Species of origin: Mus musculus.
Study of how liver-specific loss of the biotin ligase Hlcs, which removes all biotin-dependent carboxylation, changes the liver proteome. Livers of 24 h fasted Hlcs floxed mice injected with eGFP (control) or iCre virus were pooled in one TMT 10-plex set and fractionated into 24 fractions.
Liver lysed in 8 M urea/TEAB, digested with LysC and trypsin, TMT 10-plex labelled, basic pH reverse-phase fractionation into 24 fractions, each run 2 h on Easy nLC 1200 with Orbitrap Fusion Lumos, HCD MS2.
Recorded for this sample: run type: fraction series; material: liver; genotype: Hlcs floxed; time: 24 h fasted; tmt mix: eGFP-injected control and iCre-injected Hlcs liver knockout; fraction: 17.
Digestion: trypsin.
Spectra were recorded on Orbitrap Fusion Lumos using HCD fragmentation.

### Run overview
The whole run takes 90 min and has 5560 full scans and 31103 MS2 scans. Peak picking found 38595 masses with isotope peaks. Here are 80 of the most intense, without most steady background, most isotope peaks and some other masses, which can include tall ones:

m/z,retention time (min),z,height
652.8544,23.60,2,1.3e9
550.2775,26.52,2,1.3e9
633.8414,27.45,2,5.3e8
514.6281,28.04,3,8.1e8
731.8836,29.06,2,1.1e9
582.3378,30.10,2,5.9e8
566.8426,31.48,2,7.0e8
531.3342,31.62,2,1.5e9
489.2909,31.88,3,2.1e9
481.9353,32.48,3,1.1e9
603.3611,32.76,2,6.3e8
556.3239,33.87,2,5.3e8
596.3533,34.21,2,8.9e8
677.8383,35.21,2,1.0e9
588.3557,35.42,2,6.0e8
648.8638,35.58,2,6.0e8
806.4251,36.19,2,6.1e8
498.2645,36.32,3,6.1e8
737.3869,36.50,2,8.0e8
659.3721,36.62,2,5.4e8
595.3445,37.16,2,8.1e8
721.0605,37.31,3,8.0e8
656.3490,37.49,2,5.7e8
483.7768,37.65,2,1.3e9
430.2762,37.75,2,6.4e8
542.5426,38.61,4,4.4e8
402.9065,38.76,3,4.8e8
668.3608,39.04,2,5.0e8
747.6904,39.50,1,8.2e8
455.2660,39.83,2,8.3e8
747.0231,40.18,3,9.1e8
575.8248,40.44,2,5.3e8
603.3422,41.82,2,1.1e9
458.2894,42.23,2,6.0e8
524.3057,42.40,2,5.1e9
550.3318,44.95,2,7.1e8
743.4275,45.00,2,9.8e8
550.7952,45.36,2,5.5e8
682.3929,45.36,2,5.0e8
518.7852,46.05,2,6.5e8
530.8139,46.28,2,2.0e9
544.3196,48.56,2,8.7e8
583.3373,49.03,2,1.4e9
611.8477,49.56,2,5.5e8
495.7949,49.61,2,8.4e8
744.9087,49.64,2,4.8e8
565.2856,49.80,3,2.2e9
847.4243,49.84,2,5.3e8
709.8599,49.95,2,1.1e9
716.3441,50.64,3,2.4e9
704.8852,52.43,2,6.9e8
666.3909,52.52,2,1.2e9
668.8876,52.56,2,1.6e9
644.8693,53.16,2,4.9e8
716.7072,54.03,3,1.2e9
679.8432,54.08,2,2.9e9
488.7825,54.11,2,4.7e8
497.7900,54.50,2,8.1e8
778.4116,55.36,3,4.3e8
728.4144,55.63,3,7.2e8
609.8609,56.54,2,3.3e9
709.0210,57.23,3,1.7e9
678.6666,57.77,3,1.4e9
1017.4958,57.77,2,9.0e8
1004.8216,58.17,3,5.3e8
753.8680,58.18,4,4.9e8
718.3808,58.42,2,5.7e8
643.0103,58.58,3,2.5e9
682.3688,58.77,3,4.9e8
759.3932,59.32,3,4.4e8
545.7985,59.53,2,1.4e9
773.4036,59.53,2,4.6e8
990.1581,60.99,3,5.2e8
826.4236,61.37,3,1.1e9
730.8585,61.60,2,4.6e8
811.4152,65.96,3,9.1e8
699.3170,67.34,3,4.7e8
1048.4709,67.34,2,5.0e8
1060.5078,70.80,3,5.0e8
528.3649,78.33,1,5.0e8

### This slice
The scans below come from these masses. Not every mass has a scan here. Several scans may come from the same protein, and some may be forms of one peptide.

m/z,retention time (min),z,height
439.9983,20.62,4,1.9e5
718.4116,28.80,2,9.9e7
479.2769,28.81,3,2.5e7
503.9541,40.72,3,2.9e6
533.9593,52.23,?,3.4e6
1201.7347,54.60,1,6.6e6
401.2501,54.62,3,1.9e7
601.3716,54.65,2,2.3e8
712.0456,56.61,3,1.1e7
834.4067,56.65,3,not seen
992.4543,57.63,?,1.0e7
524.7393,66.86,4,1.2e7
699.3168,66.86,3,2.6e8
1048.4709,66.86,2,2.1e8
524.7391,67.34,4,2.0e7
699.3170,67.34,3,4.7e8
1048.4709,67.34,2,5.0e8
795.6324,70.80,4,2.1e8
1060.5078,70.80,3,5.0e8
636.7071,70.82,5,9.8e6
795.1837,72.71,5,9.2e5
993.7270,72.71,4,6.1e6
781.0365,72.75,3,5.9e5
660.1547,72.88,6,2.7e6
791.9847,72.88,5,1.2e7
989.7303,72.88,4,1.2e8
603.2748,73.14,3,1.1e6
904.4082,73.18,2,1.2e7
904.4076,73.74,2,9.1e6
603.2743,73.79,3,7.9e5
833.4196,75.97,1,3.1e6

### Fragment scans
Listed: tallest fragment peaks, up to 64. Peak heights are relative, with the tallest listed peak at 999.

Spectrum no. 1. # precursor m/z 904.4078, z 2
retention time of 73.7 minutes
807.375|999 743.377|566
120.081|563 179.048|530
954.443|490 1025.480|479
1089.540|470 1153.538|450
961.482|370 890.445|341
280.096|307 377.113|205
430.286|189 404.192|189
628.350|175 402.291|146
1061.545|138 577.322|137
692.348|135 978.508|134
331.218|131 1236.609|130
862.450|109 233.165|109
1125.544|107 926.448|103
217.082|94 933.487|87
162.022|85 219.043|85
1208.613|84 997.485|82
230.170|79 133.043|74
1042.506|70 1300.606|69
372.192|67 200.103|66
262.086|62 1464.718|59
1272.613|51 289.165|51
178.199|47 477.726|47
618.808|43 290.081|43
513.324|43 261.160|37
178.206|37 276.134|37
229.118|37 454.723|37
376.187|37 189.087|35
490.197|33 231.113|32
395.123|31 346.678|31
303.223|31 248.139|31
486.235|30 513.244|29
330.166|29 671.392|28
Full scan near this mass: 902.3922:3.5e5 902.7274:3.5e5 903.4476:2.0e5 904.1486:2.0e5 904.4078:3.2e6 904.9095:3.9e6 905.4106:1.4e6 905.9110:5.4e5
Ranking:
- [TMT6plex]-TVM[Oxidation]DDFAQFLDTC[Carbamidomethyl] (prob. 99%)
Peak annotations:
807.375|999 [b5] 743.377|566 [b5-CH4SO]
120.081|563 [immonium F] 179.048|530 [y1]
954.443|490 [b6] 1025.480|479 [b7]
1089.540|470 [b8-CH4SO] 1153.538|450 [b8]
961.482|370 [b7-CH4SO] 890.445|341 [b6-CH4SO]
280.096|307 [y2] 377.113|205 [y3-H2O]
430.286|189 [b2] 404.192|189 [none]
628.350|175 [b4-CH4SO] 402.291|146 [a2]
1061.545|138 [none] 577.322|137 [b3]
692.348|135 [b4] 978.508|134 [none]
331.218|131 [b1] 1236.609|130 [b9-CH4SO]
862.450|109 [none] 233.165|109 [int FL-CO]
1125.544|107 [a8] 926.448|103 [a6]
217.082|94 [int DT] 933.487|87 [none]
162.022|85 [none] 219.043|85 [none]
1208.613|84 [none] 997.485|82 [a7]
230.170|79 [tag ion] 133.043|74 [immonium C(cam)]
1042.506|70 [none] 1300.606|69 [b9]
372.192|67 [none] 200.103|66 [int AQ]
262.086|62 [y2-H2O] 1464.718|59 [b11-CH4SO]
1272.613|51 [a9] 289.165|51 [none]
178.199|47 [none] 477.726|47 [none]
618.808|43 [none] 290.081|43 [none]
513.324|43 [b3-CH4SO] 261.160|37 [int FL]
178.206|37 [none] 276.134|37 [int QF]
229.118|37 [int LD] 454.723|37 [none]
376.187|37 [int FLD] 189.087|35 [int DT-CO]
490.197|33 [y4-H2O] 231.113|32 [none]
395.123|31 [y3] 346.678|31 [none]
303.223|31 [a1] 248.139|31 [int QF-CO]
486.235|30 [none] 513.244|29 [none]
330.166|29 [int LDT] 671.392|28 [none]

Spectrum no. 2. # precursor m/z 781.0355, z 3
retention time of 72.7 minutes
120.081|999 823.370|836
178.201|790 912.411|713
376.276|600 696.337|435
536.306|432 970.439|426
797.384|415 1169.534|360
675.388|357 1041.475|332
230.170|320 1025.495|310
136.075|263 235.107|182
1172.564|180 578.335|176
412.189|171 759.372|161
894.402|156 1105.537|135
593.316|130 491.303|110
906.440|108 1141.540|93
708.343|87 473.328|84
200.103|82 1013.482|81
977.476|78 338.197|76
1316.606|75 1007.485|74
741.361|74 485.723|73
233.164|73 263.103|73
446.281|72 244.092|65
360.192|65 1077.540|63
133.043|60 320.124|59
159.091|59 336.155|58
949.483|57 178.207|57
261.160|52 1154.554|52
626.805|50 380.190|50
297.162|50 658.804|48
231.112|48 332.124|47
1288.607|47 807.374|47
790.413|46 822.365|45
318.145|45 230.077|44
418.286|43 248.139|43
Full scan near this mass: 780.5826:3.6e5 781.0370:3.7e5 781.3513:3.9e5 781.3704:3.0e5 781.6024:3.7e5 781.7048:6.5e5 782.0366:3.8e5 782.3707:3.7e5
Ranking:
- [TMT6plex]-TVM[Dioxidation]DDFAQFLDTC[Carbamidomethyl]C[Carbamidomethyl]K[TMT6plex] (prob. 90%)
Peak annotations:
120.081|999 [immonium F] 823.370|836 [b5]
178.201|790 [none] 912.411|713 [y5]
376.276|600 [y1] 696.337|435 [y3]
536.306|432 [y2] 970.439|426 [b6]
797.384|415 [y4] 1169.534|360 [b8]
675.388|357 [none] 1041.475|332 [b7]
230.170|320 [tag ion] 1025.495|310 [y6]
136.075|263 [none] 235.107|182 [int DF-CO]
1172.564|180 [y7] 578.335|176 [none]
412.189|171 [none] 759.372|161 [none]
894.402|156 [y5-H2O] 1105.537|135 [none]
593.316|130 [b3] 491.303|110 [none]
906.440|108 [none] 1141.540|93 [a8]
708.343|87 [b4] 473.328|84 [none]
200.103|82 [int AQ] 1013.482|81 [a7]
977.476|78 [none] 338.197|76 [none]
1316.606|75 [b9] 1007.485|74 [y6-H2O]
741.361|74 [none] 485.723|73 [none]
233.164|73 [int FL-CO] 263.103|73 [int DF]
446.281|72 [none] 244.092|65 [none]
360.192|65 [none] 1077.540|63 [none]
133.043|60 [immonium C(cam)] 320.124|59 [none]
159.091|59 [none] 336.155|58 [none]
949.483|57 [none] 178.207|57 [none]
261.160|52 [int FL] 1154.554|52 [y7-H2O]
626.805|50 [none] 380.190|50 [none]
297.162|50 [none] 658.804|48 [none]
231.112|48 [none] 332.124|47 [none]
1288.607|47 [a9] 807.374|47 [none]
790.413|46 [none] 822.365|45 [none]
318.145|45 [none] 230.077|44 [none]
418.286|43 [none] 248.139|43 [none]

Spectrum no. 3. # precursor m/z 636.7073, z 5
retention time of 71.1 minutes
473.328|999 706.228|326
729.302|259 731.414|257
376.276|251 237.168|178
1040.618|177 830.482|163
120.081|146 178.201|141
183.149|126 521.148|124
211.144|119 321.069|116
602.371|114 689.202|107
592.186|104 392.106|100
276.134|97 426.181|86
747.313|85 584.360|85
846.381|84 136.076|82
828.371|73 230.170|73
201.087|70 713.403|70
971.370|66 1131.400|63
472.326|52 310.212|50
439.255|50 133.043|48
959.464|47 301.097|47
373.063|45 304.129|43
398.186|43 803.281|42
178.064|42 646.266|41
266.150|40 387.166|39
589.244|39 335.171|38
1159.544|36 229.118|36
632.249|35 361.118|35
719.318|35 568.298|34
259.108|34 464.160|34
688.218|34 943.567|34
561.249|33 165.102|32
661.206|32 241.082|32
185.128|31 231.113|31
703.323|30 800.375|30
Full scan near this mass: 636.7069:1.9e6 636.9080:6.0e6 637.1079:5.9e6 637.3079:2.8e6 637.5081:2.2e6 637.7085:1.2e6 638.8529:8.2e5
Ranking:
- C[Carbamidomethyl]C[Carbamidomethyl]AEANPPAC[Carbamidomethyl]YGTVLAEFQPLVEEPK[TMT6plex] (prob. 99%)
Peak annotations:
473.328|999 [y2] 706.228|326 [b6]
729.302|259 [none] 731.414|257 [y4]
376.276|251 [y1] 237.168|178 [y2 2+]
1040.618|177 [y7] 830.482|163 [y5]
120.081|146 [immonium F] 178.201|141 [none]
183.149|126 [int PL-CO] 521.148|124 [b4]
211.144|119 [int PL] 321.069|116 [b2]
602.371|114 [y3] 689.202|107 [b6-NH3]
592.186|104 [b5] 392.106|100 [b3]
276.134|97 [int FQ] 426.181|86 [int PPAC[Carbamidomethyl]]
747.313|85 [none] 584.360|85 [y3-H2O]
846.381|84 [none] 136.076|82 [immonium Y]
828.371|73 [none] 230.170|73 [tag ion]
201.087|70 [int AE] 713.403|70 [y4-H2O]
971.370|66 [b9] 1131.400|63 [b10]
472.326|52 [none] 310.212|50 [int PLV]
439.255|50 [int PLVE] 133.043|48 [a1]
959.464|47 [none] 301.097|47 [none]
373.063|45 [none] 304.129|43 [none]
398.186|43 [none] 803.281|42 [b7]
178.064|42 [none] 646.266|41 [int PPAC[Carbamidomethyl]YG]
266.150|40 [int PPA] 387.166|39 [none]
589.244|39 [int PPAC[Carbamidomethyl]Y] 335.171|38 [none]
1159.544|36 [none] 229.118|36 [int VE]
632.249|35 [none] 361.118|35 [int C[Carbamidomethyl]AE]
719.318|35 [none] 568.298|34 [int PLVEE]
259.108|34 [none] 464.160|34 [none]
688.218|34 [b6-H2O] 943.567|34 [y6]
561.249|33 [none] 165.102|32 [none]
661.206|32 [none] 241.082|32 [none]
185.128|31 [int LA] 231.113|31 [none]
703.323|30 [none] 800.375|30 [none]

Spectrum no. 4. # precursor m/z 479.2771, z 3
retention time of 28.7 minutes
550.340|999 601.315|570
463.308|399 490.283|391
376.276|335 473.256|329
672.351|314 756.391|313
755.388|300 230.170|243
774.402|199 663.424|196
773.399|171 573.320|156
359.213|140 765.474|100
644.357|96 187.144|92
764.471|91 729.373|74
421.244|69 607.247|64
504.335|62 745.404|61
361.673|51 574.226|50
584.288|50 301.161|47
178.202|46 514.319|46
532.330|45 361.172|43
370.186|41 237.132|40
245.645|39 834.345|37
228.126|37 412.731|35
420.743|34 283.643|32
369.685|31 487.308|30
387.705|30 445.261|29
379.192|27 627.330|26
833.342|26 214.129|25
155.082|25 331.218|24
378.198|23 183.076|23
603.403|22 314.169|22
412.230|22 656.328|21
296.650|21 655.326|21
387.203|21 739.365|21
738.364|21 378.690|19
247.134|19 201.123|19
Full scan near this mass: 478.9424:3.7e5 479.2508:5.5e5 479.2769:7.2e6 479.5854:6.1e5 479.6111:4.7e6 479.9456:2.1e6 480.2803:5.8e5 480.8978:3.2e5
Ranking:
- [TMT6plex]-ENQATISSK[TMT6plex] (prob. 99%)
Peak annotations:
550.340|999 [y3] 601.315|570 [b3]
463.308|399 [y2] 490.283|391 [none]
376.276|335 [y1] 473.256|329 [b2]
672.351|314 [b4] 756.391|313 [none]
755.388|300 [b5-H2O] 230.170|243 [tag ion]
774.402|199 [none] 663.424|196 [y4]
773.399|171 [b5] 573.320|156 [a3]
359.213|140 [b1] 765.474|100 [none]
644.357|96 [a4] 187.144|92 [none]
764.471|91 [y5] 729.373|74 [none]
421.244|69 [none] 607.247|64 [none]
504.335|62 [none] 745.404|61 [a5]
361.673|51 [none] 574.226|50 [none]
584.288|50 [b3-NH3] 301.161|47 [none]
178.202|46 [none] 514.319|46 [none]
532.330|45 [y3-H2O] 361.172|43 [none]
370.186|41 [none] 237.132|40 [none]
245.645|39 [none] 834.345|37 [none]
228.126|37 [none] 412.731|35 [none]
420.743|34 [none] 283.643|32 [none]
369.685|31 [none] 487.308|30 [none]
387.705|30 [none] 445.261|29 [a2]
379.192|27 [none] 627.330|26 [none]
833.342|26 [none] 214.129|25 [none]
155.082|25 [none] 331.218|24 [a1]
378.198|23 [none] 183.076|23 [none]
603.403|22 [none] 314.169|22 [none]
412.230|22 [none] 656.328|21 [none]
296.650|21 [none] 655.326|21 [b4-NH3]
387.203|21 [none] 739.365|21 [none]
738.364|21 [none] 378.690|19 [none]
247.134|19 [none] 201.123|19 [int IS]

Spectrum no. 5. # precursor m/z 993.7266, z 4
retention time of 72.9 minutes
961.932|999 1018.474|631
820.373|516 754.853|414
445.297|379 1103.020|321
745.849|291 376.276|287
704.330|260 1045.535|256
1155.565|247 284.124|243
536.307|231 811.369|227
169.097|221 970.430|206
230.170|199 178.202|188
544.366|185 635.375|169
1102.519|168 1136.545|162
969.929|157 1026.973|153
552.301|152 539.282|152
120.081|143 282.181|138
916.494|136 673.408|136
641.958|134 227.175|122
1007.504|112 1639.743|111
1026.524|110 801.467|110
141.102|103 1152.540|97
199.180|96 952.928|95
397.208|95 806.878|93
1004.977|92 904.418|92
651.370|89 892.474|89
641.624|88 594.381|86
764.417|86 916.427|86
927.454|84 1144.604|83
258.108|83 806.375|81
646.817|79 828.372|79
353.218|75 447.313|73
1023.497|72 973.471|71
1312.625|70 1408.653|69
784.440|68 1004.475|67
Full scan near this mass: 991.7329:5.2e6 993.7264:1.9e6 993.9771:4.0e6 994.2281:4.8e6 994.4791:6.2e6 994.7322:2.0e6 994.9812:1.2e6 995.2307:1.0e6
Ranking:
- [TMT6plex]-AHC[Carbamidomethyl]LSEVEHDTMPADLP[Oxidation]AIAADFVEDQEVC[Carbamidomethyl]K[TMT6plex] (prob. 85%)
- [TMT6plex]-AHC[Carbamidomethyl]LSEVEHDTM[Oxidation]PADLPAIAADFVEDQEVC[Carbamidomethyl]K[TMT6plex] (prob. 10%)
Positional isomers that this scan does not fully resolve.
Peak annotations (first sequence):
961.932|999 [b15 2+] 1018.474|631 [b16 2+]
820.373|516 [b12 2+] 754.853|414 [b11 2+]
445.297|379 [none] 1103.020|321 [none]
745.849|291 [b11-H2O 2+] 376.276|287 [y1]
704.330|260 [b10 2+] 1045.535|256 [none]
1155.565|247 [b8] 284.124|243 [int PAD]
536.307|231 [y2] 811.369|227 [b12-H2O 2+]
169.097|221 [int PA] 970.430|206 [none]
230.170|199 [tag ion] 178.202|188 [none]
544.366|185 [none] 635.375|169 [y3]
1102.519|168 [none] 1136.545|162 [y7]
969.929|157 [none] 1026.973|153 [none]
552.301|152 [none] 539.282|152 [none]
120.081|143 [immonium F] 282.181|138 [none]
916.494|136 [none] 673.408|136 [none]
641.958|134 [b15 3+ isotope] 227.175|122 [none]
1007.504|112 [y6] 1639.743|111 [b12]
1026.524|110 [b7] 801.467|110 [none]
141.102|103 [int PA-CO] 1152.540|97 [none]
199.180|96 [none] 952.928|95 [b15-H2O 2+]
397.208|95 [int PADL] 806.878|93 [none]
1004.977|92 [none] 904.418|92 [b14 2+]
651.370|89 [none] 892.474|89 [y5]
641.624|88 [b15 3+] 594.381|86 [none]
764.417|86 [y4] 916.427|86 [none]
927.454|84 [b6] 1144.604|83 [none]
258.108|83 [int QE] 806.375|81 [none]
646.817|79 [b9 2+] 828.372|79 [none]
353.218|75 [none] 447.313|73 [none]
1023.497|72 [none] 973.471|71 [none]
1312.625|70 [none] 1408.653|69 [none]
784.440|68 [none] 1004.475|67 [none]

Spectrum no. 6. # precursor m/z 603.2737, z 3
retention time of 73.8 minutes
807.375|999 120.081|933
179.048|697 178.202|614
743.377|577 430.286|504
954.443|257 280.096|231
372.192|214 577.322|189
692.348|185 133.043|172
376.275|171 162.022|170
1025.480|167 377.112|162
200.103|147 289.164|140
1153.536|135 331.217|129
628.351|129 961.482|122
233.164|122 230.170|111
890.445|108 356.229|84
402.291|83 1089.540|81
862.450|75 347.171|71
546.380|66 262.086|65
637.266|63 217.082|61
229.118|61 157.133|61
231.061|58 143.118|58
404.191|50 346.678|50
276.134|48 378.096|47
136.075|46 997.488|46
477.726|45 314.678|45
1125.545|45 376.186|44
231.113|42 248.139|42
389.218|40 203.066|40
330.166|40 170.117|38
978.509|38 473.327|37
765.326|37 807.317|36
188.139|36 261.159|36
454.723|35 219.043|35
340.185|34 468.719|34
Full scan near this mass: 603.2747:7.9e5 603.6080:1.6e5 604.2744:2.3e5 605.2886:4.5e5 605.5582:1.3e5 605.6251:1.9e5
The same neutral mass as scan 1, in a different charge state and at about the same time. The peaks in common include scan 1's b3, b4, b5, b6, b7, b8, y1 and y2.
Ranking:
- [TMT6plex]-TVM[Oxidation]DDFAQFLDTC[Carbamidomethyl] (prob. 99%)
Peak annotations:
807.375|999 [b5] 120.081|933 [immonium F]
179.048|697 [y1] 178.202|614 [none]
743.377|577 [b5-CH4SO] 430.286|504 [b2]
954.443|257 [b6] 280.096|231 [y2]
372.192|214 [none] 577.322|189 [b3]
692.348|185 [b4] 133.043|172 [immonium C(cam)]
376.275|171 [none] 162.022|170 [none]
1025.480|167 [b7] 377.112|162 [y3-H2O]
200.103|147 [int AQ] 289.164|140 [none]
1153.536|135 [b8] 331.217|129 [b1]
628.351|129 [b4-CH4SO] 961.482|122 [b7-CH4SO]
233.164|122 [int FL-CO] 230.170|111 [tag ion]
890.445|108 [b6-CH4SO] 356.229|84 [none]
402.291|83 [a2] 1089.540|81 [b8-CH4SO]
862.450|75 [none] 347.171|71 [int FAQ]
546.380|66 [none] 262.086|65 [y2-H2O]
637.266|63 [y5-H2O] 217.082|61 [int DT]
229.118|61 [int LD] 157.133|61 [none]
231.061|58 [int DD] 143.118|58 [none]
404.191|50 [none] 346.678|50 [none]
276.134|48 [int QF] 378.096|47 [int M[Oxidation]DD]
136.075|46 [none] 997.488|46 [a7]
477.726|45 [none] 314.678|45 [none]
1125.545|45 [a8] 376.186|44 [int FLD]
231.113|42 [none] 248.139|42 [int QF-CO]
389.218|40 [int QFL] 203.066|40 [int DD-CO]
330.166|40 [int LDT] 170.117|38 [none]
978.509|38 [none] 473.327|37 [none]
765.326|37 [y6-H2O] 807.317|36 [none]
188.139|36 [none] 261.159|36 [int FL]
454.723|35 [none] 219.043|35 [none]
340.185|34 [none] 468.719|34 [none]

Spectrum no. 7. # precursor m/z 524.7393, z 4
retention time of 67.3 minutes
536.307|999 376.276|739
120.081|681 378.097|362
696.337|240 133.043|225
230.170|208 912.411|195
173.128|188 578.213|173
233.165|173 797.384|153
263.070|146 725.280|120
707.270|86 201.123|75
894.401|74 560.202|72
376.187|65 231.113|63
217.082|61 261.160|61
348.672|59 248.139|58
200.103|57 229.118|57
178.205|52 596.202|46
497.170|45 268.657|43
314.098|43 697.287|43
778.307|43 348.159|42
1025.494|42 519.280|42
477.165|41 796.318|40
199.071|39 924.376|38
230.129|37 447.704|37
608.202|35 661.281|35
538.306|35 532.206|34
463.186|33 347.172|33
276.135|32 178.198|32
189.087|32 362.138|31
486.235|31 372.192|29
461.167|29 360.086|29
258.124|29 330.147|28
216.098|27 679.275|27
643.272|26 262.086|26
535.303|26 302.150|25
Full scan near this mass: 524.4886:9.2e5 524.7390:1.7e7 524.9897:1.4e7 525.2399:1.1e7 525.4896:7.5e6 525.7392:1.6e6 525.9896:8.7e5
Relative to scan 2, this peptide measures about 245.16 Da lighter. Shared peaks include scan 2's y1, y2, y3, y4, y5 and y6. Shifted by that mass: that scan's b3 to 348.16, b4 to 463.19, b5 to 578.21, b6 to 725.28, b7 to 796.32.
Ranking:
- TVM[Oxidation]DDFAQFLDTC[Carbamidomethyl]C[Carbamidomethyl]K[TMT6plex] (prob. 99%)
Peak annotations:
536.307|999 [y2] 376.276|739 [y1]
120.081|681 [immonium F] 378.097|362 [int M[Oxidation]DD]
696.337|240 [y3] 133.043|225 [immonium C(cam)]
230.170|208 [tag ion] 912.411|195 [y5]
173.128|188 [a2] 578.213|173 [b5]
233.165|173 [int FL-CO] 797.384|153 [y4]
263.070|146 [int M[Oxidation]D] 725.280|120 [b6]
707.270|86 [b6-H2O] 201.123|75 [b2]
894.401|74 [y5-H2O] 560.202|72 [b5-H2O]
376.187|65 [int FLD] 231.113|63 [none]
217.082|61 [int DT] 261.160|61 [int FL]
348.672|59 [y3 2+] 248.139|58 [int QF-CO]
200.103|57 [int AQ] 229.118|57 [int LD]
178.205|52 [none] 596.202|46 [none]
497.170|45 [none] 268.657|43 [y2 2+]
314.098|43 [none] 697.287|43 [a6]
778.307|43 [b7-H2O] 348.159|42 [b3]
1025.494|42 [y6] 519.280|42 [y2-NH3]
477.165|41 [int VM[Oxidation]DD] 796.318|40 [b7]
199.071|39 [int DT-H2O] 924.376|38 [b8]
230.129|37 [none] 447.704|37 [y5-H2O 2+]
608.202|35 [none] 661.281|35 [b6-CH4SO]
538.306|35 [none] 532.206|34 [none]
463.186|33 [b4] 347.172|33 [int FAQ]
276.135|32 [int QF] 178.198|32 [none]
189.087|32 [int DT-CO] 362.138|31 [int VM[Oxidation]D]
486.235|31 [none] 372.192|29 [none]
461.167|29 [none] 360.086|29 [none]
258.124|29 [none] 330.147|28 [b3-H2O]
216.098|27 [none] 679.275|27 [none]
643.272|26 [none] 262.086|26 [int TC[Carbamidomethyl]]
535.303|26 [none] 302.150|25 [none]

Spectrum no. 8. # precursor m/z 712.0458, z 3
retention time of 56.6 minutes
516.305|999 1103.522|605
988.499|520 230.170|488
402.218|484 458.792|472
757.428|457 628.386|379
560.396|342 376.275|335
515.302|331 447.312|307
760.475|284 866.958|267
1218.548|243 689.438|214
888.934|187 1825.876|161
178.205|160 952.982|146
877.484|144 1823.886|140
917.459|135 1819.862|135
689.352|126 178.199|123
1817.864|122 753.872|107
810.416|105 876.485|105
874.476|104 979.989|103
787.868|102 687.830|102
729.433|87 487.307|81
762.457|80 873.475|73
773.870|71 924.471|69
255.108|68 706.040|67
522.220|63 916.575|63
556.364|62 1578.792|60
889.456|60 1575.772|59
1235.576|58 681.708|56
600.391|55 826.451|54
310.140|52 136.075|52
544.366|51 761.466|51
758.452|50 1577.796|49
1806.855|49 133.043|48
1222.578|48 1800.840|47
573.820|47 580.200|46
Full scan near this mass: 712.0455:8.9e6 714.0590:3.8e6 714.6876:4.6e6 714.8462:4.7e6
Ranking:
- [TMT6plex]-GDLLEC[Carbamidomethyl]ADDRAELAK[TMT6plex] (prob. 99%)
Peak annotations:
516.305|999 [y7 2+] 1103.522|605 [b8]
988.499|520 [b7] 230.170|488 [tag ion]
402.218|484 [b2] 458.792|472 [y6 2+]
757.428|457 [b5] 628.386|379 [b4]
560.396|342 [y3] 376.275|335 [y1]
515.302|331 [b3] 447.312|307 [y2]
760.475|284 [y5] 866.958|267 [y13 2+]
1218.548|243 [b9] 689.438|214 [y4]
888.934|187 [none] 1825.876|161 [none]
178.205|160 [none] 952.982|146 [none]
877.484|144 [none] 1823.886|140 [none]
917.459|135 [b6] 1819.862|135 [none]
689.352|126 [y10 2+] 178.199|123 [none]
1817.864|122 [none] 753.872|107 [y11 2+]
810.416|105 [y12 2+] 876.485|105 [none]
874.476|104 [none] 979.989|103 [none]
787.868|102 [b12 2+] 687.830|102 [b10 2+]
729.433|87 [a5] 487.307|81 [a3]
762.457|80 [none] 873.475|73 [none]
773.870|71 [none] 924.471|69 [y14 2+]
255.108|68 [none] 706.040|67 [p-H2O 3+]
522.220|63 [none] 916.575|63 [y6]
556.364|62 [none] 1578.792|60 [none]
889.456|60 [none] 1575.772|59 [none]
1235.576|58 [none] 681.708|56 [none]
600.391|55 [a4] 826.451|54 [none]
310.140|52 [none] 136.075|52 [none]
544.366|51 [none] 761.466|51 [none]
758.452|50 [none] 1577.796|49 [none]
1806.855|49 [none] 133.043|48 [immonium C(cam)]
1222.578|48 [none] 1800.840|47 [none]
573.820|47 [y8 2+] 580.200|46 [none]

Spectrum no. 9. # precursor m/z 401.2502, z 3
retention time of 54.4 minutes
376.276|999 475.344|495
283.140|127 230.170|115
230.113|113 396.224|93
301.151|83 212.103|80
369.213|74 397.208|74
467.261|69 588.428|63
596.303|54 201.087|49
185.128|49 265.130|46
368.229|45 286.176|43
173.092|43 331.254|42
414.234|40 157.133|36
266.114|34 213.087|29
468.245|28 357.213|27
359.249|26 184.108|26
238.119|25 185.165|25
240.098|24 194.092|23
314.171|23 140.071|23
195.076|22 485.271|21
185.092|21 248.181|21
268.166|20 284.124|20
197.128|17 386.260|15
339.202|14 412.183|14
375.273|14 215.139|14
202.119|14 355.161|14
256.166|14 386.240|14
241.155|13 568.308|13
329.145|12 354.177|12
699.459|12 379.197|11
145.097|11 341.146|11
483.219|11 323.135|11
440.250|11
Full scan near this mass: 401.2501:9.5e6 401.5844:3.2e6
Ranking:
- QTALAELVK[TMT6plex] (prob. 99%)
Peak annotations:
376.276|999 [y1] 475.344|495 [y2]
283.140|127 [b3-H2O] 230.170|115 [tag ion]
230.113|113 [b2] 396.224|93 [b4-H2O]
301.151|83 [b3] 212.103|80 [b2-H2O]
369.213|74 [none] 397.208|74 [b4-NH3]
467.261|69 [b5-H2O] 588.428|63 [y3]
596.303|54 [b6-H2O] 201.087|49 [int AE]
185.128|49 [int AL] 265.130|46 [none]
368.229|45 [none] 286.176|43 [int TAL]
173.092|43 [int TA] 331.254|42 [none]
414.234|40 [b4] 157.133|36 [int AL-CO]
266.114|34 [none] 213.087|29 [b2-NH3]
468.245|28 [b5-NH3] 357.213|27 [int TALA]
359.249|26 [y1-NH3] 184.108|26 [none]
238.119|25 [none] 185.165|25 [none]
240.098|24 [none] 194.092|23 [none]
314.171|23 [int LAE] 140.071|23 [none]
195.076|22 [none] 485.271|21 [b5]
185.092|21 [none] 248.181|21 [none]
268.166|20 [int TAL-H2O] 284.124|20 [b3-NH3]
197.128|17 [none] 386.260|15 [none]
339.202|14 [none] 412.183|14 [none]
375.273|14 [none] 215.139|14 [none]
202.119|14 [a2] 355.161|14 [none]
256.166|14 [int ALA] 386.240|14 [a4]
241.155|13 [none] 568.308|13 [none]
329.145|12 [none] 354.177|12 [none]
699.459|12 [y4-H2O] 379.197|11 [none]
145.097|11 [int TA-CO] 341.146|11 [none]
483.219|11 [none] 323.135|11 [none]
440.250|11 [none]

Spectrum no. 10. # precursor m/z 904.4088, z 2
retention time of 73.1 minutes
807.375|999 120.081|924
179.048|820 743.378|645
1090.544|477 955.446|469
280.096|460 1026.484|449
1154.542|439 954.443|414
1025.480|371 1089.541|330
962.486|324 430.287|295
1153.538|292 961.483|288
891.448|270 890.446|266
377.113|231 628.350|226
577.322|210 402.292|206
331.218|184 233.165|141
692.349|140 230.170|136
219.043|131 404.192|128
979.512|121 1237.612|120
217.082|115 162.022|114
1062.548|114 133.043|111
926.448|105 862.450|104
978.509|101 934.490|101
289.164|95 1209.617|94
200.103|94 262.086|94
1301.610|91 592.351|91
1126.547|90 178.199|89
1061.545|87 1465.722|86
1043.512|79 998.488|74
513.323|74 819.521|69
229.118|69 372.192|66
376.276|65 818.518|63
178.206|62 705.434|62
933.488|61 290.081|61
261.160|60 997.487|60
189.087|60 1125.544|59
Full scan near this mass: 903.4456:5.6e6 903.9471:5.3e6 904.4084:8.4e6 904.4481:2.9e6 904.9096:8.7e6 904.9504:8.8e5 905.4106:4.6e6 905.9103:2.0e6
The same precursor as scan 1. Recurring here: scan 1's b3, b4, b5, b6, b7, b8, y1 and y2.
Ranking:
- [TMT6plex]-TVM[Oxidation]DDFAQFLDTC[Carbamidomethyl] (prob. 99%)
Peak annotations:
807.375|999 [b5] 120.081|924 [immonium F]
179.048|820 [y1] 743.378|645 [b5-CH4SO]
1090.544|477 [none] 955.446|469 [b6 isotope]
280.096|460 [y2] 1026.484|449 [b7 isotope]
1154.542|439 [none] 954.443|414 [b6]
1025.480|371 [b7] 1089.541|330 [b8-CH4SO]
962.486|324 [b7-CH4SO isotope] 430.287|295 [b2]
1153.538|292 [b8] 961.483|288 [b7-CH4SO]
891.448|270 [b6-CH4SO isotope] 890.446|266 [b6-CH4SO]
377.113|231 [y3-H2O] 628.350|226 [b4-CH4SO]
577.322|210 [b3] 402.292|206 [a2]
331.218|184 [b1] 233.165|141 [int FL-CO]
692.349|140 [b4] 230.170|136 [tag ion]
219.043|131 [none] 404.192|128 [none]
979.512|121 [none] 1237.612|120 [none]
217.082|115 [int DT] 162.022|114 [none]
1062.548|114 [none] 133.043|111 [immonium C(cam)]
926.448|105 [a6] 862.450|104 [none]
978.509|101 [none] 934.490|101 [none]
289.164|95 [none] 1209.617|94 [none]
200.103|94 [int AQ] 262.086|94 [y2-H2O]
1301.610|91 [none] 592.351|91 [none]
1126.547|90 [none] 178.199|89 [none]
1061.545|87 [none] 1465.722|86 [none]
1043.512|79 [none] 998.488|74 [a7 isotope]
513.323|74 [b3-CH4SO] 819.521|69 [none]
229.118|69 [int LD] 372.192|66 [none]
376.276|65 [none] 818.518|63 [none]
178.206|62 [none] 705.434|62 [none]
933.488|61 [none] 290.081|61 [none]
261.160|60 [int FL] 997.487|60 [a7]
189.087|60 [int DT-CO] 1125.544|59 [a8]

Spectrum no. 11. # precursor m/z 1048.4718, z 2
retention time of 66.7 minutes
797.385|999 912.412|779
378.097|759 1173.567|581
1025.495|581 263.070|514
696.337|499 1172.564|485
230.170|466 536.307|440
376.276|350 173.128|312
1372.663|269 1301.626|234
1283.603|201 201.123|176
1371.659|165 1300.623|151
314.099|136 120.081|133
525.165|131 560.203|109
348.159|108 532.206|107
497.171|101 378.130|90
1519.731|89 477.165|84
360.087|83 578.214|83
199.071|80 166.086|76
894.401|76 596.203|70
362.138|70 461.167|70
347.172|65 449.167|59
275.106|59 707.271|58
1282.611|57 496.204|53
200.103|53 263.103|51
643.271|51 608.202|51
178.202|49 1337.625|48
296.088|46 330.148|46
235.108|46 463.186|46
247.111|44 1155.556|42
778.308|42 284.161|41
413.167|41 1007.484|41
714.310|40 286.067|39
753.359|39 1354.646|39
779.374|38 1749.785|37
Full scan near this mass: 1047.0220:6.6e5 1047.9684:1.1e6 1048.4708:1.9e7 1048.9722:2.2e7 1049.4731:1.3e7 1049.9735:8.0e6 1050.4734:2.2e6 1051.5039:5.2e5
Same neutral mass as scan 7, at another charge. The peaks in common include that scan's b4, b5, y1, y2, y3, y4, y5 and y6.
Ranking:
- TVM[Oxidation]DDFAQFLDTC[Carbamidomethyl]C[Carbamidomethyl]K[TMT6plex] (prob. 99%)
Peak annotations:
797.385|999 [y4] 912.412|779 [y5]
378.097|759 [int M[Oxidation]DD] 1173.567|581 [y7 isotope]
1025.495|581 [y6] 263.070|514 [int M[Oxidation]D]
696.337|499 [y3] 1172.564|485 [y7]
230.170|466 [tag ion] 536.307|440 [y2]
376.276|350 [y1] 173.128|312 [a2]
1372.663|269 [y9 isotope] 1301.626|234 [y8 isotope]
1283.603|201 [y8-NH3] 201.123|176 [b2]
1371.659|165 [y9] 1300.623|151 [y8]
314.099|136 [none] 120.081|133 [immonium F]
525.165|131 [int M[Oxidation]DDF] 560.203|109 [b5-H2O]
348.159|108 [b3] 532.206|107 [none]
497.171|101 [none] 378.130|90 [int DDF]
1519.731|89 [none] 477.165|84 [int VM[Oxidation]DD]
360.087|83 [none] 578.214|83 [b5]
199.071|80 [none] 166.086|76 [none]
894.401|76 [y5-H2O] 596.203|70 [none]
362.138|70 [int VM[Oxidation]D] 461.167|70 [none]
347.172|65 [int FAQ] 449.167|59 [int DDFA]
275.106|59 [none] 707.271|58 [b6-H2O]
1282.611|57 [y8-H2O] 496.204|53 [none]
200.103|53 [int AQ] 263.103|51 [int DF]
643.271|51 [none] 608.202|51 [none]
178.202|49 [none] 1337.625|48 [none]
296.088|46 [none] 330.148|46 [b3-H2O]
235.108|46 [int DF-CO] 463.186|46 [b4]
247.111|44 [int VM[Oxidation]] 1155.556|42 [none]
778.308|42 [b7-H2O] 284.161|41 [b3-CH4SO]
413.167|41 [none] 1007.484|41 [y6-H2O]
714.310|40 [none] 286.067|39 [none]
753.359|39 [none] 1354.646|39 [y9-NH3]
779.374|38 [y4-H2O] 1749.785|37 [none]

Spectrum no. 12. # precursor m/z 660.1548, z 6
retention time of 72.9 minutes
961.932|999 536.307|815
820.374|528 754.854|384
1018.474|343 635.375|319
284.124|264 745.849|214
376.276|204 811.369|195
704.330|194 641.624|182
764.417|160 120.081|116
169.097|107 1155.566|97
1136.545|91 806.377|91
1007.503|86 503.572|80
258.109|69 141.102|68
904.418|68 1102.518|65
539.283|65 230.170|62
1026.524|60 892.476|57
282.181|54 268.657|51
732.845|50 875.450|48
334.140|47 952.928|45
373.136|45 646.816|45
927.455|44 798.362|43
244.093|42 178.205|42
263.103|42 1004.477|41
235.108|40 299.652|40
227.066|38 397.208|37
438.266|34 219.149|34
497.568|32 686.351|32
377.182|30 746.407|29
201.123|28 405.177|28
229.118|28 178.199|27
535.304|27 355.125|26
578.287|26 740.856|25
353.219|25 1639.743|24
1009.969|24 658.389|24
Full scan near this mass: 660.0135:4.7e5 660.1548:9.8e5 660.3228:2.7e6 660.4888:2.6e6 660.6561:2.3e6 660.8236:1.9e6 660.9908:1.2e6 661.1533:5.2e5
Compared with scan 5, the neutral mass is about 15.99 Da lighter. The peaks in common include scan 5's b16 2+, y1, y2, y3, y4, y5, y6 and y7.
Ranking:
- [TMT6plex]-AHC[Carbamidomethyl]LSEVEHDTMPADLPAIAADFVEDQEVC[Carbamidomethyl]K[TMT6plex] (prob. 99%)
Peak annotations:
961.932|999 [b15 2+] 536.307|815 [y2]
820.374|528 [b12 2+] 754.854|384 [b11 2+]
1018.474|343 [b16 2+] 635.375|319 [y3]
284.124|264 [int PAD] 745.849|214 [b11-H2O 2+]
376.276|204 [y1] 811.369|195 [b12-H2O 2+]
704.330|194 [b10 2+] 641.624|182 [b15 3+]
764.417|160 [y4] 120.081|116 [immonium F]
169.097|107 [int PA] 1155.566|97 [b8]
1136.545|91 [y7] 806.377|91 [none]
1007.503|86 [y6] 503.572|80 [b11 3+]
258.109|69 [int QE] 141.102|68 [int PA-CO]
904.418|68 [b14 2+] 1102.518|65 [b18 2+]
539.283|65 [int PAIAAD] 230.170|62 [tag ion]
1026.524|60 [b7] 892.476|57 [y5]
282.181|54 [int LPA] 268.657|51 [y2 2+]
732.845|50 [none] 875.450|48 [y5-NH3]
334.140|47 [int ADF] 952.928|45 [b15-H2O 2+]
373.136|45 [int EDQ] 646.816|45 [b9 2+]
927.455|44 [b6] 798.362|43 [none]
244.093|42 [int DQ] 178.205|42 [none]
263.103|42 [int DF] 1004.477|41 [none]
235.108|40 [int DF-CO] 299.652|40 [b3 2+]
227.066|38 [none] 397.208|37 [int PADL]
438.266|34 [b2] 219.149|34 [none]
497.568|32 [none] 686.351|32 [none]
377.182|30 [none] 746.407|29 [y4-H2O]
201.123|28 [int LS] 405.177|28 [int AADF]
229.118|28 [int EV] 178.199|27 [none]
535.304|27 [none] 355.125|26 [int EDQ-H2O]
578.287|26 [b8 2+] 740.856|25 [none]
353.219|25 [int PAIA] 1639.743|24 [b12]
1009.969|24 [none] 658.389|24 [none]

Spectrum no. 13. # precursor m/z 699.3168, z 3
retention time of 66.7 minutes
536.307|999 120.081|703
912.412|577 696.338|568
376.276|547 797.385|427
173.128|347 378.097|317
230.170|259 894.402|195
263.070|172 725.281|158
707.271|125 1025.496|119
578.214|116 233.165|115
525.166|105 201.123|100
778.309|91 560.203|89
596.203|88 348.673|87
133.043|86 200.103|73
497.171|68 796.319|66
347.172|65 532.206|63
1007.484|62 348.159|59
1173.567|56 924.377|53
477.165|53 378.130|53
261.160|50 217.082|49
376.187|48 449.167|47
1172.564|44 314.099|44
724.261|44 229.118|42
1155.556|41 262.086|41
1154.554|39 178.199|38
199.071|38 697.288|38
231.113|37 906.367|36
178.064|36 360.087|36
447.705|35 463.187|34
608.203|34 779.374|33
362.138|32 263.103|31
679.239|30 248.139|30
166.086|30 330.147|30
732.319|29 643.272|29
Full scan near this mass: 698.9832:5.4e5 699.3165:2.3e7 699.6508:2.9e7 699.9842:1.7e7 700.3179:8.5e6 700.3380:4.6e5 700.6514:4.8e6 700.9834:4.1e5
Same neutral mass as scan 7, at another charge. Recurring here: that scan's b8, y1, y2, y3, y3 2+, y4, y5 and y6.
Ranking:
- TVM[Oxidation]DDFAQFLDTC[Carbamidomethyl]C[Carbamidomethyl]K[TMT6plex] (prob. 99%)
Peak annotations:
536.307|999 [y2] 120.081|703 [immonium F]
912.412|577 [y5] 696.338|568 [y3]
376.276|547 [y1] 797.385|427 [y4]
173.128|347 [a2] 378.097|317 [int M[Oxidation]DD]
230.170|259 [tag ion] 894.402|195 [y5-H2O]
263.070|172 [int M[Oxidation]D] 725.281|158 [b6]
707.271|125 [b6-H2O] 1025.496|119 [y6]
578.214|116 [b5] 233.165|115 [int FL-CO]
525.166|105 [int M[Oxidation]DDF] 201.123|100 [b2]
778.309|91 [b7-H2O] 560.203|89 [b5-H2O]
596.203|88 [none] 348.673|87 [y3 2+]
133.043|86 [immonium C(cam)] 200.103|73 [int AQ]
497.171|68 [none] 796.319|66 [b7]
347.172|65 [int FAQ] 532.206|63 [none]
1007.484|62 [y6-H2O] 348.159|59 [b3]
1173.567|56 [y7 isotope] 924.377|53 [b8]
477.165|53 [int VM[Oxidation]DD] 378.130|53 [int DDF]
261.160|50 [int FL] 217.082|49 [int DT]
376.187|48 [int FLD] 449.167|47 [int DDFA]
1172.564|44 [y7] 314.099|44 [none]
724.261|44 [none] 229.118|42 [int LD]
1155.556|41 [y7-H2O isotope] 262.086|41 [int TC[Carbamidomethyl]]
1154.554|39 [y7-H2O] 178.199|38 [none]
199.071|38 [int DT-H2O] 697.288|38 [a6]
231.113|37 [none] 906.367|36 [b8-H2O]
178.064|36 [none] 360.087|36 [none]
447.705|35 [y5-H2O 2+] 463.187|34 [b4]
608.203|34 [none] 779.374|33 [y4-H2O]
362.138|32 [int VM[Oxidation]D] 263.103|31 [int DF]
679.239|30 [none] 248.139|30 [none]
166.086|30 [none] 330.147|30 [b3-H2O]
732.319|29 [b7-CH4SO] 643.272|29 [none]

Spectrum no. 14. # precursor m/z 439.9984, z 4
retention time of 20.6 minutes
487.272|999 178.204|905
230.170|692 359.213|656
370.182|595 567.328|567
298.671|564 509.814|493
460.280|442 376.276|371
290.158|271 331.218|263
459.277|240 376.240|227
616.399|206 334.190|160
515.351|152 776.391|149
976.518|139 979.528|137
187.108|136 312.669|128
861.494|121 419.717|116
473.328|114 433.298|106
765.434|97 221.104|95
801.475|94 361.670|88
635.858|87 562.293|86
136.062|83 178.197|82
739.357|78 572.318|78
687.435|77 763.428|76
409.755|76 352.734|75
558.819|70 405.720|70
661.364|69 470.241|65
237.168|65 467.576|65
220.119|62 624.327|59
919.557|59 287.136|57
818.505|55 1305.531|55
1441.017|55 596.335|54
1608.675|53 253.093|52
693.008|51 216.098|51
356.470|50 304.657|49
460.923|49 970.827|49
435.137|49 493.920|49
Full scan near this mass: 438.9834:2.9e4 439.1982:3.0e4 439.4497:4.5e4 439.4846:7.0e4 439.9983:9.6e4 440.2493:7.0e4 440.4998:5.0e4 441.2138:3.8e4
Ranking:
- [TMT6plex]-EQHDVTNATRK[TMT6plex] (prob. 99%)
Peak annotations:
487.272|999 [b2] 178.204|905 [none]
230.170|692 [tag ion] 359.213|656 [b1]
370.182|595 [b4 2+] 567.328|567 [y8 2+]
298.671|564 [none] 509.814|493 [y7 2+]
460.280|442 [y6 2+] 376.276|371 [y1]
290.158|271 [none] 331.218|263 [a1]
459.277|240 [a2] 376.240|227 [none]
616.399|206 [y3-NH3] 334.190|160 [none]
515.351|152 [y2-NH3] 776.391|149 [none]
976.518|139 [none] 979.528|137 [none]
187.108|136 [none] 312.669|128 [b3 2+]
861.494|121 [none] 419.717|116 [b5 2+]
473.328|114 [none] 433.298|106 [none]
765.434|97 [none] 221.104|95 [none]
801.475|94 [y5-NH3] 361.670|88 [b4-NH3 2+]
635.858|87 [y9 2+] 562.293|86 [none]
136.062|83 [none] 178.197|82 [none]
739.357|78 [b4] 572.318|78 [none]
687.435|77 [y4-NH3] 763.428|76 [none]
409.755|76 [y5 2+] 352.734|75 [y4 2+]
558.819|70 [y8-NH3 2+] 405.720|70 [none]
661.364|69 [none] 470.241|65 [b6 2+]
237.168|65 [none] 467.576|65 [none]
220.119|62 [none] 624.327|59 [b3]
919.557|59 [y6] 287.136|57 [int TNA]
818.505|55 [y5] 1305.531|55 [none]
1441.017|55 [none] 596.335|54 [a3]
1608.675|53 [none] 253.093|52 [int HD]
693.008|51 [none] 216.098|51 [int TN]
356.470|50 [none] 304.657|49 [none]
460.923|49 [none] 970.827|49 [none]
435.137|49 [none] 493.920|49 [none]

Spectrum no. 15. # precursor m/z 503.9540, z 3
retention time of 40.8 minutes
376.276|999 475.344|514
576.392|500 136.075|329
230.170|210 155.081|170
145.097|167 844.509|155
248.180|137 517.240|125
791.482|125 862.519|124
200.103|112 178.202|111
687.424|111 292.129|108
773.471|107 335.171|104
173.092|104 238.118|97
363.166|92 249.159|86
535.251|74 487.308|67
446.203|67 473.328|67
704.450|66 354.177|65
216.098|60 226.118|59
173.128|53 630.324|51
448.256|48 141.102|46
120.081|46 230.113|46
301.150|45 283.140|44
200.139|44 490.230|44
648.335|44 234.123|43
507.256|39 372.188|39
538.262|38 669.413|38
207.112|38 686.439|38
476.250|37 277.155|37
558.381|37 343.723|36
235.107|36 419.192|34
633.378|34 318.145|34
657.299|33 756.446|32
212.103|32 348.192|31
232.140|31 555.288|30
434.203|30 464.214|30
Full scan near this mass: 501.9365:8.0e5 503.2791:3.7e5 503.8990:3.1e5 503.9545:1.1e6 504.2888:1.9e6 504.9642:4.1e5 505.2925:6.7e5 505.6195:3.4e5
Ranking:
- ATAGAYIASQTVK[TMT6plex] (prob. 99%)
Peak annotations:
376.276|999 [y1] 475.344|514 [y2]
576.392|500 [y3] 136.075|329 [immonium Y]
230.170|210 [tag ion] 155.081|170 [b2-H2O]
145.097|167 [a2] 844.509|155 [y6-H2O]
248.180|137 [none] 517.240|125 [b6-H2O]
791.482|125 [y5] 862.519|124 [y6]
200.103|112 [int AGA] 178.202|111 [none]
687.424|111 [y4-NH3] 292.129|108 [int GAY]
773.471|107 [y5-H2O] 335.171|104 [none]
173.092|104 [b2] 238.118|97 [none]
363.166|92 [int AGAY] 249.159|86 [int YI-CO]
535.251|74 [b6] 487.308|67 [none]
446.203|67 [none] 473.328|67 [none]
704.450|66 [y4] 354.177|65 [b5-H2O]
216.098|60 [int SQ] 226.118|59 [b3-H2O]
173.128|53 [none] 630.324|51 [b7-H2O]
448.256|48 [none] 141.102|46 [none]
120.081|46 [none] 230.113|46 [int QT]
301.150|45 [b4] 283.140|44 [b4-H2O]
200.139|44 [none] 490.230|44 [none]
648.335|44 [b7] 234.123|43 [none]
507.256|39 [a6] 372.188|39 [b5]
538.262|38 [none] 669.413|38 [none]
207.112|38 [int AY-CO] 686.439|38 [y4-H2O]
476.250|37 [none] 277.155|37 [int YI]
558.381|37 [y3-H2O] 343.723|36 [y4-H2O 2+]
235.107|36 [int AY] 419.192|34 [none]
633.378|34 [none] 318.145|34 [none]
657.299|33 [none] 756.446|32 [none]
212.103|32 [int QT-H2O] 348.192|31 [int AYI]
232.140|31 [none] 555.288|30 [none]
434.203|30 [none] 464.214|30 [none]

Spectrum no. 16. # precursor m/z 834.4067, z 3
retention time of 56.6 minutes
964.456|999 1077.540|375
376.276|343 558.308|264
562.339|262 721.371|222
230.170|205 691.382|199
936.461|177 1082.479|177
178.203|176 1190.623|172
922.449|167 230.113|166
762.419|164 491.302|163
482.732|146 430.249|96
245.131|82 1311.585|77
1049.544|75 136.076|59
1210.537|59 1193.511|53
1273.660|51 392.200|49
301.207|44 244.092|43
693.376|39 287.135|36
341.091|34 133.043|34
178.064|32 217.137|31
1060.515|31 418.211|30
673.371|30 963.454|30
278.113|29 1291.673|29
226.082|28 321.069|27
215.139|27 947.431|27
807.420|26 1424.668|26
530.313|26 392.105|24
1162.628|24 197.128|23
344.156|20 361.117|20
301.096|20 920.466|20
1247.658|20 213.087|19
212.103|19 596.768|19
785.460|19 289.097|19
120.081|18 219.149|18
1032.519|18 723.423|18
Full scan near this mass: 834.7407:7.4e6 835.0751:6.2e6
Ranking:
- [TMT6plex]-AEQYNEILTQC[Carbamidomethyl]C[Carbamidomethyl]AEADK[TMT6plex] (prob. 99%)
Peak annotations:
964.456|999 [b6] 1077.540|375 [b7]
376.276|343 [y1] 558.308|264 [b3]
562.339|262 [y3] 721.371|222 [b4]
230.170|205 [tag ion] 691.382|199 [y4]
936.461|177 [a6] 1082.479|177 [y7]
178.203|176 [none] 1190.623|172 [b8]
922.449|167 [y6] 230.113|166 [int TQ]
762.419|164 [y5] 491.302|163 [y2]
482.732|146 [none] 430.249|96 [b2]
245.131|82 [none] 1311.585|77 [y9]
1049.544|75 [a7] 136.076|59 [immonium Y]
1210.537|59 [y8] 1193.511|53 [y8-NH3]
1273.660|51 [b9-H2O] 392.200|49 [none]
301.207|44 [b1] 244.092|43 [int NE]
693.376|39 [a4] 287.135|36 [none]
341.091|34 [none] 133.043|34 [immonium C(cam)]
178.064|32 [none] 217.137|31 [none]
1060.515|31 [b7-NH3] 418.211|30 [none]
673.371|30 [y4-H2O] 963.454|30 [y14-H2O 2+]
278.113|29 [int YN] 1291.673|29 [b9]
226.082|28 [int NE-H2O] 321.069|27 [int C[Carbamidomethyl]C[Carbamidomethyl]]
215.139|27 [int LT] 947.431|27 [b6-NH3]
807.420|26 [none] 1424.668|26 [y10]
530.313|26 [a3] 392.105|24 [int C[Carbamidomethyl]C[Carbamidomethyl]A]
1162.628|24 [a8] 197.128|23 [int LT-H2O]
344.156|20 [none] 361.117|20 [int C[Carbamidomethyl]AE]
301.096|20 [none] 920.466|20 [none]
1247.658|20 [none] 213.087|19 [none]
212.103|19 [int TQ-H2O] 596.768|19 [y8-H2O 2+]
785.460|19 [none] 289.097|19 [int QC[Carbamidomethyl]]
120.081|18 [none] 219.149|18 [none]
1032.519|18 [none] 723.423|18 [none]

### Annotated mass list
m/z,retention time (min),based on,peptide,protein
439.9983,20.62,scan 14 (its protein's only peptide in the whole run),[TMT6plex]-EQHDVTNATRK[TMT6plex],Ufl1 (rests on one peptide)
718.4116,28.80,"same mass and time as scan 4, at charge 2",[TMT6plex]-ENQATISSK[TMT6plex],Alb
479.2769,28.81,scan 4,[TMT6plex]-ENQATISSK[TMT6plex],Alb
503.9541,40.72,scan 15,ATAGAYIASQTVK[TMT6plex],Psmb5
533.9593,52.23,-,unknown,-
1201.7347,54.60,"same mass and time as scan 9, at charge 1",QTALAELVK[TMT6plex],Alb
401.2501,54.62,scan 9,QTALAELVK[TMT6plex],Alb
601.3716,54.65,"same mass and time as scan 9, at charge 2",QTALAELVK[TMT6plex],Alb
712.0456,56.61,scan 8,[TMT6plex]-GDLLEC[Carbamidomethyl]ADDRAELAK[TMT6plex],Alb
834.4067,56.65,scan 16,[TMT6plex]-AEQYNEILTQC[Carbamidomethyl]C[Carbamidomethyl]AEADK[TMT6plex],Alb
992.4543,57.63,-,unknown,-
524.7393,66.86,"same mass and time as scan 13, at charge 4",TVM[Oxidation]DDFAQFLDTC[Carbamidomethyl]C[Carbamidomethyl]K[TMT6plex],Alb
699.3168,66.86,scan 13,TVM[Oxidation]DDFAQFLDTC[Carbamidomethyl]C[Carbamidomethyl]K[TMT6plex],Alb
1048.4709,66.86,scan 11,TVM[Oxidation]DDFAQFLDTC[Carbamidomethyl]C[Carbamidomethyl]K[TMT6plex],Alb
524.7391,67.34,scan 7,TVM[Oxidation]DDFAQFLDTC[Carbamidomethyl]C[Carbamidomethyl]K[TMT6plex],Alb
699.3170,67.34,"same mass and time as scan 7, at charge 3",TVM[Oxidation]DDFAQFLDTC[Carbamidomethyl]C[Carbamidomethyl]K[TMT6plex],Alb
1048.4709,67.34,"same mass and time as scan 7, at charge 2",TVM[Oxidation]DDFAQFLDTC[Carbamidomethyl]C[Carbamidomethyl]K[TMT6plex],Alb
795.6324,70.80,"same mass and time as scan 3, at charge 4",C[Carbamidomethyl]C[Carbamidomethyl]AEANPPAC[Carbamidomethyl]YGTVLAEFQPLVEEPK[TMT6plex],Alb
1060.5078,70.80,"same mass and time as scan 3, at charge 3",C[Carbamidomethyl]C[Carbamidomethyl]AEANPPAC[Carbamidomethyl]YGTVLAEFQPLVEEPK[TMT6plex],Alb
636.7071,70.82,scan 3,C[Carbamidomethyl]C[Carbamidomethyl]AEANPPAC[Carbamidomethyl]YGTVLAEFQPLVEEPK[TMT6plex],Alb
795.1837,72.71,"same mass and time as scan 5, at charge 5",[TMT6plex]-AHC[Carbamidomethyl]LSEVEHDTMPADLP[Oxidation]AIAADFVEDQEVC[Carbamidomethyl]K[TMT6plex] (site uncertain),Alb
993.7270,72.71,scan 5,[TMT6plex]-AHC[Carbamidomethyl]LSEVEHDTMPADLP[Oxidation]AIAADFVEDQEVC[Carbamidomethyl]K[TMT6plex] (site uncertain),Alb
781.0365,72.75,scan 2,[TMT6plex]-TVM[Dioxidation]DDFAQFLDTC[Carbamidomethyl]C[Carbamidomethyl]K[TMT6plex],Alb
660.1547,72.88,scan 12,[TMT6plex]-AHC[Carbamidomethyl]LSEVEHDTMPADLPAIAADFVEDQEVC[Carbamidomethyl]K[TMT6plex],Alb
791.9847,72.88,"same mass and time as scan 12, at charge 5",[TMT6plex]-AHC[Carbamidomethyl]LSEVEHDTMPADLPAIAADFVEDQEVC[Carbamidomethyl]K[TMT6plex],Alb
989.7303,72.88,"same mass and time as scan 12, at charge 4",[TMT6plex]-AHC[Carbamidomethyl]LSEVEHDTMPADLPAIAADFVEDQEVC[Carbamidomethyl]K[TMT6plex],Alb
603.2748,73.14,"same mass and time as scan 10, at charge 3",[TMT6plex]-TVM[Oxidation]DDFAQFLDTC[Carbamidomethyl],Alb
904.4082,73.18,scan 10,[TMT6plex]-TVM[Oxidation]DDFAQFLDTC[Carbamidomethyl],Alb
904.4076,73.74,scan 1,[TMT6plex]-TVM[Oxidation]DDFAQFLDTC[Carbamidomethyl],Alb
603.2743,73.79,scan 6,[TMT6plex]-TVM[Oxidation]DDFAQFLDTC[Carbamidomethyl],Alb
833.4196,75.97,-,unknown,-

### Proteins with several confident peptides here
- Scans 1, 2, 3, 4, 5, 6, 7, 8, 9, 10, 11, 12, 13 and 16: 8 peptides of Albumin (Alb, P07724). These scans cover residues 182-198, 272-286, 290-298, 311-341, 384-409, 550-558 and 570-584 of its 608 residues.